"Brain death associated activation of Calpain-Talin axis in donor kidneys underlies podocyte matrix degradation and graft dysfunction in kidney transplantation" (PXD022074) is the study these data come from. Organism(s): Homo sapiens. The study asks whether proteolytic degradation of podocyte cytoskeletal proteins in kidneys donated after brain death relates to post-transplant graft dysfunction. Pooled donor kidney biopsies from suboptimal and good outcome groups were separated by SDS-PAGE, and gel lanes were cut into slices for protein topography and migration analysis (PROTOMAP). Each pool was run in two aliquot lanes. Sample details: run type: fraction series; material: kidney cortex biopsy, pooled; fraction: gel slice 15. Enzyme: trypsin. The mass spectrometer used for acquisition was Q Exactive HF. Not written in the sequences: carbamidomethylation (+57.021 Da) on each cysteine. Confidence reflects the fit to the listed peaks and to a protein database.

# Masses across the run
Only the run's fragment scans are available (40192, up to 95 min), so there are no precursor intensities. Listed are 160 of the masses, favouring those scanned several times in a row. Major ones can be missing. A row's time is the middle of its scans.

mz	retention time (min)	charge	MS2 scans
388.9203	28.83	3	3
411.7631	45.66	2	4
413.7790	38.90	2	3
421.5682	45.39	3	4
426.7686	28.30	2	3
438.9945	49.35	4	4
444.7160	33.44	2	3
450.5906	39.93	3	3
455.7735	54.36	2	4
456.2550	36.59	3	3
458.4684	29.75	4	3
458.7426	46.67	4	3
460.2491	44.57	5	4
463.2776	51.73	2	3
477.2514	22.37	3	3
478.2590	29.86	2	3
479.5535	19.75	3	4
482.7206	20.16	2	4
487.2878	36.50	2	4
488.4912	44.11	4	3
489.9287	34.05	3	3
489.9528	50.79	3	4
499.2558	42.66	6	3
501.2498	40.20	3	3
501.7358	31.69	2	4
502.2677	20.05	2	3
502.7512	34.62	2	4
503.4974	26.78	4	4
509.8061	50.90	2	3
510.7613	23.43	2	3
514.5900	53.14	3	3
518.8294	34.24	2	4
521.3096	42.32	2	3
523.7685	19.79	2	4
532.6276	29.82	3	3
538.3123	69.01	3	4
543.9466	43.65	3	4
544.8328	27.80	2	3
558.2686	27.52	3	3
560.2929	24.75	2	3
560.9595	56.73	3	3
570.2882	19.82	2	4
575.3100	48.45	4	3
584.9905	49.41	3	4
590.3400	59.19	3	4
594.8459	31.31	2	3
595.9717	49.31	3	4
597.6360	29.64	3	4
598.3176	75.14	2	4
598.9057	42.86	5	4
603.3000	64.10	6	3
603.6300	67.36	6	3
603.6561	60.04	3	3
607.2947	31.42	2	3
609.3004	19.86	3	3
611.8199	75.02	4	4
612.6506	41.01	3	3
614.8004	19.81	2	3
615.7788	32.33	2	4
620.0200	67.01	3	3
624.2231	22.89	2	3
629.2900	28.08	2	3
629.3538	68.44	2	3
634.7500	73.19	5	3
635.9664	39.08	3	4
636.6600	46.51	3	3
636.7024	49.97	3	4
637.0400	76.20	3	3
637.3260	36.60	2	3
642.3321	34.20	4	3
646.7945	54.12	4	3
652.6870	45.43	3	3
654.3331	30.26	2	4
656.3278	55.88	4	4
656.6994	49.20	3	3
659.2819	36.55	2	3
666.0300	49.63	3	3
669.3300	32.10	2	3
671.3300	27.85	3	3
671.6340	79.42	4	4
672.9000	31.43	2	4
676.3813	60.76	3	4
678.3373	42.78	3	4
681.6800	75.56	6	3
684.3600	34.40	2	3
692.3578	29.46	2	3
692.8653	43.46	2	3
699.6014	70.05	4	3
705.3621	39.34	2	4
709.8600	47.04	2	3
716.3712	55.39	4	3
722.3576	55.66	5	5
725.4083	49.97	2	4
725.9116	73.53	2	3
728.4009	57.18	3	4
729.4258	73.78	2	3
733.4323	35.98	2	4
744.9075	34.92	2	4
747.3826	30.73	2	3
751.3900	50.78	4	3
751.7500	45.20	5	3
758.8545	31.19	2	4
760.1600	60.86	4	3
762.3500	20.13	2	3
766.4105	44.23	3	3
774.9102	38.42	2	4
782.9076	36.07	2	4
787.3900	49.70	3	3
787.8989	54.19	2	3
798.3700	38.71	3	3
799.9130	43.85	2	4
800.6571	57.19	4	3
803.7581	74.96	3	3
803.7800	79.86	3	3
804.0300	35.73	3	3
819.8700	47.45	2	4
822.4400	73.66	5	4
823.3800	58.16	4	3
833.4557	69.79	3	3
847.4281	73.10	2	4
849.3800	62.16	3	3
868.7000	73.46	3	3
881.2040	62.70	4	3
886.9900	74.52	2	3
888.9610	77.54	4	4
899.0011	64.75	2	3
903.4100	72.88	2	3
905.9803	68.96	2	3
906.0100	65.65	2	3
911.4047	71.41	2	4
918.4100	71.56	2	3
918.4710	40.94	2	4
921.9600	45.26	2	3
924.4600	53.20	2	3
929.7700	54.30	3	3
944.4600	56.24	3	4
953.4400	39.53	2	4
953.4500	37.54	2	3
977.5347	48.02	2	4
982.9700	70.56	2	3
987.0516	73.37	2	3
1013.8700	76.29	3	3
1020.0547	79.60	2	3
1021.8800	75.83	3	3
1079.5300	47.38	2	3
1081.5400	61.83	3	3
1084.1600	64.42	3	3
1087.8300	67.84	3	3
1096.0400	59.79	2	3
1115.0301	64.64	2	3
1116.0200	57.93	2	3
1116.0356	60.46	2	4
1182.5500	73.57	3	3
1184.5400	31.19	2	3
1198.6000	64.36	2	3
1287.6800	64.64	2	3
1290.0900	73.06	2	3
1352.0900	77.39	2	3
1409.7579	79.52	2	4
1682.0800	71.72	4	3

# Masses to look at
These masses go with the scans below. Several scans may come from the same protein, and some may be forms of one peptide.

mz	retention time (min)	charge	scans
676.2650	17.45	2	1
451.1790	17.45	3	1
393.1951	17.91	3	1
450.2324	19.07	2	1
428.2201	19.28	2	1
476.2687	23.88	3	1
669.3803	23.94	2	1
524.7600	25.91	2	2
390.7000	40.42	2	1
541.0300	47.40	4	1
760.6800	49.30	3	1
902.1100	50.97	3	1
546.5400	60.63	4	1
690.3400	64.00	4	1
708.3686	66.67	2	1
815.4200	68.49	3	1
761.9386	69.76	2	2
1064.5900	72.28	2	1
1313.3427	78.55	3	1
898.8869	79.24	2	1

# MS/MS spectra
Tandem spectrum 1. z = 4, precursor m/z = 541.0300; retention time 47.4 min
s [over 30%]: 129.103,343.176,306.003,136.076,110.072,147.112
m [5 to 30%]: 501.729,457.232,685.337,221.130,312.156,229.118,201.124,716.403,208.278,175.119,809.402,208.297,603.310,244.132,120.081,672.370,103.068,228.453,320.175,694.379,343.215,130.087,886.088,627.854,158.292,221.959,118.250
Top hit: YRHLDMADLEAKLQEAQK picked at isotope +2
Confidence: 90%
Not ruled out: -
Source protein: 2-amino-3-ketobutyrate coenzyme A ligase, mitochondrial (GCAT, O75600)
Labelled peaks: Imm-H at 110.07, y(1)-H2O at 129.10, y(1)-NH3 at 130.09, Imm-Y at 136.08, y(1) at 147.11, b(3)++ at 229.12, b(2) at 320.18, b(5)++ at 343.18, b(3) at 457.23, b(8)++ at 501.73, y(5) at 603.31, y(12)++ at 672.37, b(5) at 685.34, y(6) at 716.40

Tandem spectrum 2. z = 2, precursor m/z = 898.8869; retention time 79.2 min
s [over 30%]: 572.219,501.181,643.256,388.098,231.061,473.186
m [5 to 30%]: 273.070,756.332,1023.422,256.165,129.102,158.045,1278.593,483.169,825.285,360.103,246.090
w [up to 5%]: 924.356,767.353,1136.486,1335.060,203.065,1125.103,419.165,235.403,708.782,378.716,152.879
Top hit: no peptide assigned

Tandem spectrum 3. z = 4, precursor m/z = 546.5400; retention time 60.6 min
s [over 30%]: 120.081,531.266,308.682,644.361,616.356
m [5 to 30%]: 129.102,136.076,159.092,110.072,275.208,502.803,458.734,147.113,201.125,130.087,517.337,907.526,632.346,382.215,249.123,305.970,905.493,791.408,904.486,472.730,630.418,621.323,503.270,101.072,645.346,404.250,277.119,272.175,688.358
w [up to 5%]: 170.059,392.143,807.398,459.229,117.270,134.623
Top hit: YRGPGIFEDLQNYILEKK
Confidence: 90%
Not ruled out: -
Source protein: Thioredoxin-related transmembrane protein 4 (TMX4, Q9H1E5)
Labelled peaks: Imm-Q at 101.07, Imm-F at 120.08, y(1)-H2O at 129.10, y(1)-NH3 at 130.09, Imm-Y at 136.08, y(1) at 147.11, internal FE-CO at 249.12, y(2) at 275.21, internal FE at 277.12, internal FED at 392.14, y(3) at 404.25, a(5) at 503.27, y(4) at 517.34, b(5) at 531.27, a(6) at 616.36, y(5) at 630.42, y(10)++ at 632.35, b(6) at 644.36, y(11)-NH3++ at 688.36, b(7) at 791.41, y(7) at 907.53

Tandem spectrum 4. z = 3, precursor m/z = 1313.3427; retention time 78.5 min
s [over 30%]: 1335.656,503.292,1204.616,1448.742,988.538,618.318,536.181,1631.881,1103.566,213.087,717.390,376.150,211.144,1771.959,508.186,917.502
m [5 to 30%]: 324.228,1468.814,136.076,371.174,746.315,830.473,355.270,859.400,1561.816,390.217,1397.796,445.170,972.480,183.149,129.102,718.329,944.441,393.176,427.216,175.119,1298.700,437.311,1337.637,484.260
Top hit: KLLPTLDQNFQVAYPDYCPLLIMTDASLVDLNTR
Confidence: 99%
Not ruled out: -
Source protein: Mitochondrial amidoxime reducing component 2 (MTARC2, Q969Z3)
Labelled peaks: Imm-Y at 136.08, y(1) at 175.12, internal LP-CO at 183.15, internal LP at 211.14, internal PD at 213.09, internal LLP at 324.23, b(3) at 355.27, internal CPL at 371.17, internal YPD at 376.15, internal PTLD at 427.22, internal PLLI at 437.31, internal CPLL at 484.26, y(4) at 503.29, internal PDYC at 536.18, y(5) at 618.32, y(6) at 717.39, internal PDYCPL at 746.32, y(7) at 830.47, y(8) at 917.50, y(9) at 988.54, y(10) at 1103.57, y(11) at 1204.62, b(11) at 1298.70, y(12) at 1335.66, y(13) at 1448.74, b(13) at 1468.81, y(14) at 1561.82, b(14) at 1631.88, y(16) at 1771.96

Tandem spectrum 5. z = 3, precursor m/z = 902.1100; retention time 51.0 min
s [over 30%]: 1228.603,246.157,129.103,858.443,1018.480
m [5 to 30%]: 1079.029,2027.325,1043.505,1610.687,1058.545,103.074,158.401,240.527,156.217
Top hit: SKMEAAGFTISGASHPICPVMLGDAR picked at isotope +1
Confidence: 60%
Not ruled out: something else 40%
Source protein: 2-amino-3-ketobutyrate coenzyme A ligase, mitochondrial (GCAT, O75600), if the peptide is right
Labelled peaks: y(2) at 246.16, y(8) at 858.44, y(9) at 1018.48, y(20)++ at 1043.51, y(21)++ at 1079.03, y(11) at 1228.60

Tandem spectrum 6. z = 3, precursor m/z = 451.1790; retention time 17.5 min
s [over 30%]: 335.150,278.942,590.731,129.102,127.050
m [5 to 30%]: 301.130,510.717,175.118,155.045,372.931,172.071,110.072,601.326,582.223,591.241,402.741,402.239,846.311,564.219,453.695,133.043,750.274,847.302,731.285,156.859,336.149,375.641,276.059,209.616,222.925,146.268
Top hit: GNCNRGENDCR
Confidence: 99%
Not ruled out: -
Source protein: Muscleblind-like protein 1 (MBNL1, Q9NR56)
Labelled peaks: Imm-C(cam) at 133.04, b(2)-NH3 at 155.05, b(2) at 172.07, y(1) at 175.12, y(2) at 335.15, y(6)++ at 375.64, y(7)++ at 453.70, y(8)++ at 510.72, y(4) at 564.22, y(9)-NH3++ at 582.22, y(9)++ at 590.73

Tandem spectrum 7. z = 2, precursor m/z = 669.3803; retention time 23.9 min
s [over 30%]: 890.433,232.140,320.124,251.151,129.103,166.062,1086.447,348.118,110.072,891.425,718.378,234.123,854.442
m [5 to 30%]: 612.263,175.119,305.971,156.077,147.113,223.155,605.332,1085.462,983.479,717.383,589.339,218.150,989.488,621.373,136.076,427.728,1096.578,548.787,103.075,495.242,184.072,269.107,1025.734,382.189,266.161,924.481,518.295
Top hit: KLLEHKEIDGR
Confidence: 99%
Not ruled out: -
Source protein: 26S proteasome regulatory subunit 10B (PSMC6, P62333)
Labelled peaks: Imm-H at 110.07, y(1) at 175.12, y(2) at 232.14, y(7)++ at 427.73, y(9)++ at 548.79, y(10)++ at 605.33, b(5) at 621.37, y(6) at 717.38, y(7) at 854.44, y(8) at 983.48, y(9) at 1096.58

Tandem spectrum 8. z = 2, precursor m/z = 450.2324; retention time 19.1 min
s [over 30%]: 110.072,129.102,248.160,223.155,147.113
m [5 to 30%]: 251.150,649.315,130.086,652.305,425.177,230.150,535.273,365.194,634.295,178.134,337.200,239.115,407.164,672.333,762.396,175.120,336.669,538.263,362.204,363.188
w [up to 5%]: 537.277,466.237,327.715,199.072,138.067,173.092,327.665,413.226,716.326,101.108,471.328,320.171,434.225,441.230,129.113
Top hit: HISAENTK
Confidence: 90%
Not ruled out: -
Source protein: Endothelial protein C receptor (PROCR, Q9UNN8)
Labelled peaks: Imm-K at 101.11, Imm-H at 110.07, y(1)-H2O at 129.10, y(1)-NH3 at 130.09, y(1) at 147.11, a(2) at 223.16, y(2)-H2O at 230.15, y(2) at 248.16, b(2) at 251.15, b(3)-H2O at 320.17, y(3) at 362.20, prec-H2O++ at 441.23, b(5) at 538.26, b(6)-H2O at 634.30, y(6) at 649.32, b(6) at 652.31, y(7) at 762.40
Likely interfering peptide: GGIHTADTK, 2+, precursor 450.23. Ions: y(3) at 363.19, b(4) at 365.19, y(4) at 434.23, b(5) at 466.24, y(5) at 535.27, b(6) at 537.28, y(6) at 672.33

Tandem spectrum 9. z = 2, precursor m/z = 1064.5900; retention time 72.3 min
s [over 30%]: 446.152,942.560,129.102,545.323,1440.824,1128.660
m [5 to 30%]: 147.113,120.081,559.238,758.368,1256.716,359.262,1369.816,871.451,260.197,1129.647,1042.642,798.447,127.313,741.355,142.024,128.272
Top hit: SENDLKALQSVGQIVGEVLK picked at isotope +1
Confidence: 99%
Not ruled out: -
Source protein: 26S proteasome regulatory subunit 10B (PSMC6, P62333)
Labelled peaks: y(1)-H2O at 129.10, y(1) at 147.11, y(2) at 260.20, y(3) at 359.26, b(4) at 446.15, y(5) at 545.32, b(5) at 559.24, b(7) at 758.37, b(8) at 871.45, y(9) at 942.56, y(11) at 1128.66, y(12) at 1256.72, y(13) at 1369.82, y(14) at 1440.82

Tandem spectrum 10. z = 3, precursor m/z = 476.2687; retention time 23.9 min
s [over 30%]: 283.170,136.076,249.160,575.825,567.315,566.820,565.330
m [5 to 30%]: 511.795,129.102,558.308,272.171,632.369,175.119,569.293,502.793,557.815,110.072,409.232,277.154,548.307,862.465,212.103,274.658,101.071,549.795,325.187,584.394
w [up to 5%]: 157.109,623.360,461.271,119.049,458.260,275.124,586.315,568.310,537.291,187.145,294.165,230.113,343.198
Top hit: YIQTLKDHRPR
Confidence: 98%
Not ruled out: -
Source protein: Chitinase domain-containing protein 1 (CHID1, Q9BWS9)
Labelled peaks: Imm-Q at 101.07, Imm-H at 110.07, Imm-Y at 136.08, y(1)-H2O at 157.11, y(1) at 175.12, internal QT-H2O at 212.10, internal QT at 230.11, a(2) at 249.16, y(2) at 272.17, y(4)-NH3++ at 274.66, b(2) at 277.15, y(4)++ at 283.17, internal HR at 294.17, internal IQT-H2O at 325.19, internal IQT at 343.20, internal TLKD at 458.26, y(7)++ at 461.27, y(8)-H2O++ at 502.79, y(8)++ at 511.80, internal KDHR at 537.29, y(4)-NH3 at 548.31, y(4) at 565.33, y(9)-H2O++ at 566.82, y(9)-NH3++ at 567.32, y(9)++ at 575.83, y(10)-H2O++ at 623.36, y(10)++ at 632.37, b(7) at 862.47

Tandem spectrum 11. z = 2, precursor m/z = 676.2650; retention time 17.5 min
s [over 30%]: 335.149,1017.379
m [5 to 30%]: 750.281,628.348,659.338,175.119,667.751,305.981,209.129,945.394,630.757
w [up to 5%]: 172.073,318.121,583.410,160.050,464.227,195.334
Same neutral mass as scan 6, in a different charge state and at about the same time. Recurring here: that scan's b(2), y(1) and y(2).
Top hit: GNCNRGENDCR
Confidence: 90%
Not ruled out: -
Source protein: Muscleblind-like protein 1 (MBNL1, Q9NR56)
Labelled peaks: b(2) at 172.07, y(1) at 175.12, y(2)-NH3 at 318.12, y(2) at 335.15, prec-NH3++ at 667.75, y(6) at 750.28, b(9) at 1017.38

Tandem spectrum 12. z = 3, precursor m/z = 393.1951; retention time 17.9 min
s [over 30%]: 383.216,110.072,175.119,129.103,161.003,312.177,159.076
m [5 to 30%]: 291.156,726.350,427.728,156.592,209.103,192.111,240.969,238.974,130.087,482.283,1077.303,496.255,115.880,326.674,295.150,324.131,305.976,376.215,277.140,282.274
Top hit: DAHKS[+27.9949]EVAHR
Confidence: 85%
Not ruled out: something else 15%
Source protein: Albumin (ALB, P02768)
Labelled peaks: Imm-H at 110.07, y(2)++ at 156.59, a(2) at 159.08, y(1) at 175.12, y(3)++ at 192.11, internal AH at 209.10, y(2)-NH3 at 295.15, y(2) at 312.18, b(3) at 324.13, y(3) at 383.22, y(7)++ at 427.73, y(4) at 482.28, y(8)++ at 496.26, y(6) at 726.35

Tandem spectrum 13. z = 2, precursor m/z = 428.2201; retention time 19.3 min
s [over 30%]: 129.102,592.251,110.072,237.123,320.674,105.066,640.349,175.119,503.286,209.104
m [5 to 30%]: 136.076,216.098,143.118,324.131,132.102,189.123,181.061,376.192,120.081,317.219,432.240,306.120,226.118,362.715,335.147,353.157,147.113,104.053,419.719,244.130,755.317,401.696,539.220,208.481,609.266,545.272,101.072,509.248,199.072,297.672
Top hit: SQHADKGL
Confidence: 99%
Not ruled out: -
Source protein: Thioredoxin-related transmembrane protein 4 (TMX4, Q9H1E5)
Labelled peaks: Imm-Q at 101.07, Imm-H at 110.07, y(1) at 132.10, y(2) at 189.12, b(2)-NH3 at 199.07, b(2) at 216.10, y(3) at 317.22, y(6)++ at 320.67, internal HAD at 324.13, b(3)-H2O at 335.15, b(3) at 353.16, y(7)-NH3++ at 376.19, y(4) at 432.24, y(5) at 503.29, b(5) at 539.22, y(6) at 640.35

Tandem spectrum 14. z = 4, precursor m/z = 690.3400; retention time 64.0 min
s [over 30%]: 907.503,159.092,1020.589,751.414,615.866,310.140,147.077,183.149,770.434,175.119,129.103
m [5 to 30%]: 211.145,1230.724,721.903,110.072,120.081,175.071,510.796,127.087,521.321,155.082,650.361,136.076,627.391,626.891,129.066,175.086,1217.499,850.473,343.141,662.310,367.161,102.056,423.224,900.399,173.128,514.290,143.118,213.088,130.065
Top hit: none found

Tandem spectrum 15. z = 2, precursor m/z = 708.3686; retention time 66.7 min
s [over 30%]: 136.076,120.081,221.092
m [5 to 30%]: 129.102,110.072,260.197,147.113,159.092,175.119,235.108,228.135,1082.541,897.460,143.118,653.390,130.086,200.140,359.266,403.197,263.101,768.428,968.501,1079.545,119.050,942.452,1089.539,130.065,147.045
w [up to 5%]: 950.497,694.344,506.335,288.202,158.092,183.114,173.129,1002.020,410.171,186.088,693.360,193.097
Top hit: YGLNAEDFFVLK
Confidence: 90%
Not ruled out: -
Source protein: N-acyl-phosphatidylethanolamine-hydrolyzing phospholipase D (NAPEPLD, Q6IQ20)
Labelled peaks: Imm-F at 120.08, y(1)-H2O at 129.10, y(1)-NH3 at 130.09, Imm-Y at 136.08, y(1) at 147.11, internal NA-CO at 158.09, internal NA at 186.09, a(2) at 193.10, internal LN-CO at 200.14, b(2) at 221.09, internal LN at 228.14, internal DF-CO at 235.11, y(2) at 260.20, internal DF at 263.10, y(3) at 359.27, internal DFF at 410.17, y(4) at 506.34, y(5) at 653.39, y(6) at 768.43, y(7) at 897.46, y(8)-H2O at 950.50, y(8) at 968.50, y(9) at 1082.54

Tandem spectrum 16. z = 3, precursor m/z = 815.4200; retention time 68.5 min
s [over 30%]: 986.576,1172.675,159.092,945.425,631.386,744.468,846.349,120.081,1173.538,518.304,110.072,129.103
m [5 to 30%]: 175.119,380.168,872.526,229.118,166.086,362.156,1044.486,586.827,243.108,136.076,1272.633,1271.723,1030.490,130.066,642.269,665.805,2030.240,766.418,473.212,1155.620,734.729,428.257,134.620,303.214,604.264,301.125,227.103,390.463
Top hit: NQHFDGFVVEVWNQLLSQKR
Confidence: 99%
Not ruled out: -
Source protein: Chitinase domain-containing protein 1 (CHID1, Q9BWS9)
Labelled peaks: Imm-H at 110.07, Imm-F at 120.08, Imm-W at 159.09, y(1) at 175.12, internal VE at 229.12, b(2) at 243.11, y(2) at 303.21, b(3)-H2O at 362.16, b(3) at 380.17, y(7)-NH3++ at 428.26, b(8)++ at 473.21, y(4) at 518.30, y(9)++ at 586.83, y(5) at 631.39, b(5) at 642.27, y(6) at 744.47, b(7) at 846.35, y(7) at 872.53, b(8) at 945.43, y(8) at 986.58, b(9) at 1044.49, y(9)-NH3 at 1155.62, y(9) at 1172.68, b(10) at 1173.54, y(10) at 1271.72

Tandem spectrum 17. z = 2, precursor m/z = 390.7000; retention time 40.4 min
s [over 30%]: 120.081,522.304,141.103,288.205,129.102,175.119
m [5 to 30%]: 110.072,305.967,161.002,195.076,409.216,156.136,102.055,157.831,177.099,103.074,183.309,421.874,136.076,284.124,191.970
Top hit: not identified

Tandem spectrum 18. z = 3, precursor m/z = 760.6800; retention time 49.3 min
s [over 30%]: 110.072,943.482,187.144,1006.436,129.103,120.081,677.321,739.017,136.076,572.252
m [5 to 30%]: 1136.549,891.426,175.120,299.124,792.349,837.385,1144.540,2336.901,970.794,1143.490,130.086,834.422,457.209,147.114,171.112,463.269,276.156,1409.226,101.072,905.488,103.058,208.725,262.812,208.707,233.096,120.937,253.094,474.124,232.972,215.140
Top hit: GREM[+15.9949]FEVTGLHDVDQGWMR picked at isotope +1
Confidence: 90%
Not ruled out: -
Source protein: Chitinase domain-containing protein 1 (CHID1, Q9BWS9)
Labelled peaks: Imm-Q at 101.07, Imm-H at 110.07, Imm-F at 120.08, internal GL at 171.11, y(1) at 175.12, internal HD at 253.09, y(9)++ at 572.25, y(5) at 677.32, prec-CH4SO+++ at 739.02, y(6) at 792.35, y(7) at 891.43, y(8) at 1006.44, b(10) at 1136.55, y(9) at 1143.49

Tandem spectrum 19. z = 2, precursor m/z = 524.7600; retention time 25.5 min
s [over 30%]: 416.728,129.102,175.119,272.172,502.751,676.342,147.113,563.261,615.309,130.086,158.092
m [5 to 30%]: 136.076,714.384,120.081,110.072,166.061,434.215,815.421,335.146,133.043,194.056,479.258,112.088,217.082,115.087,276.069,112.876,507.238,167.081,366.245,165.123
Top hit: TDRLEVCR
Confidence: 90%
Not ruled out: -
Source protein: Muscleblind-like protein 1 (MBNL1, Q9NR56)
Labelled peaks: Imm-R-NH3 at 112.09, Imm-C(cam) at 133.04, y(1)-NH3 at 158.09, y(1) at 175.12, b(2) at 217.08, y(2) at 335.15, y(6)++ at 416.73, y(3) at 434.22, y(4) at 563.26, b(5) at 615.31, y(5) at 676.34, b(6) at 714.38, y(6)-NH3 at 815.42

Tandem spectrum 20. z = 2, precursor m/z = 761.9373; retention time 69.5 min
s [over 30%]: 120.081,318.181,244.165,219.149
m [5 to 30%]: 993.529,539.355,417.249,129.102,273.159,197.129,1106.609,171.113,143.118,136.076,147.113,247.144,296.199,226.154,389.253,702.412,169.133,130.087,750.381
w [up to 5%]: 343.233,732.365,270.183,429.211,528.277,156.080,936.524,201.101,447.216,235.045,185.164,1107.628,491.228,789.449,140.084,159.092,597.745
Top hit: GIFVIGFSYPVVPK
Confidence: 99%
Not ruled out: -
Source protein: 2-amino-3-ketobutyrate coenzyme A ligase, mitochondrial (GCAT, O75600)
Labelled peaks: Imm-F at 120.08, y(1)-H2O at 129.10, y(1)-NH3 at 130.09, Imm-Y at 136.08, a(2) at 143.12, y(1) at 147.11, internal PV-CO at 169.13, b(2) at 171.11, internal PV at 197.13, internal FV-CO at 219.15, y(2)-H2O at 226.15, y(2) at 244.17, internal FV at 247.14, internal VIG at 270.18, internal PVV at 296.20, b(3) at 318.18, y(3) at 343.23, a(4) at 389.25, b(4) at 417.25, y(5) at 539.36, y(6) at 702.41, y(7) at 789.45, y(8) at 936.52

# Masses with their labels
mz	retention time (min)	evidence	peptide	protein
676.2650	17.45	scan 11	GNCNRGENDCR	MBNL1
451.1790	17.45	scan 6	GNCNRGENDCR	MBNL1
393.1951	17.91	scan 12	DAHKS[+27.9949]EVAHR	ALB
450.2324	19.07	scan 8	HISAENTK	PROCR
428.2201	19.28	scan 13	SQHADKGL	TMX4
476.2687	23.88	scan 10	YIQTLKDHRPR	CHID1
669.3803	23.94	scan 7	KLLEHKEIDGR	PSMC6
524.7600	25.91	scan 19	TDRLEVCR	MBNL1
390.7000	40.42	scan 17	unassigned	-
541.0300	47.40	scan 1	YRHLDMADLEAKLQEAQK picked at isotope +2	GCAT
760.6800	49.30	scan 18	GREM[+15.9949]FEVTGLHDVDQGWMR picked at isotope +1	CHID1
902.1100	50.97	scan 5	SKMEAAGFTISGASHPICPVMLGDAR picked at isotope +1 (uncertain)	GCAT, if the peptide is right
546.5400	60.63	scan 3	YRGPGIFEDLQNYILEKK	TMX4
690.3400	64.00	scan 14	unassigned	-
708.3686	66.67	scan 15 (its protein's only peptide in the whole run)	YGLNAEDFFVLK	NAPEPLD (rests on one peptide)
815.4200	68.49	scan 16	NQHFDGFVVEVWNQLLSQKR	CHID1
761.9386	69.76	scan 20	GIFVIGFSYPVVPK	GCAT
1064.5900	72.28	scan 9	SENDLKALQSVGQIVGEVLK picked at isotope +1	PSMC6
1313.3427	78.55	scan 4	KLLPTLDQNFQVAYPDYCPLLIMTDASLVDLNTR	MTARC2
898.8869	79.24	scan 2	unassigned	-

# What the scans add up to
- Scans 1 and 20: 2 peptides of 2-amino-3-ketobutyrate coenzyme A ligase, mitochondrial (GCAT, O75600). These scans cover residues 176-193 and 370-383 of its 419 residues. Scan 5 may belong here too.
- Scans 3 and 13: 2 peptides of Thioredoxin-related transmembrane protein 4 (TMX4, Q9H1E5). These scans cover residues 122-139 and 342-349 of its 349 residues.
- Scans 6, 11 and 19: 2 peptides of Muscleblind-like protein 1 (MBNL1, Q9NR56). These scans cover residues 179-186 and 191-201 of its 388 residues.
- Scans 7 and 9: 2 peptides of 26S proteasome regulatory subunit 10B (PSMC6, P62333). These scans cover residues 15-25 and 43-62 of its 389 residues.
- Scans 10, 16 and 18: 3 peptides of Chitinase domain-containing protein 1 (CHID1, Q9BWS9). These scans cover residues 117-135, 183-202 and 321-331 of its 393 residues.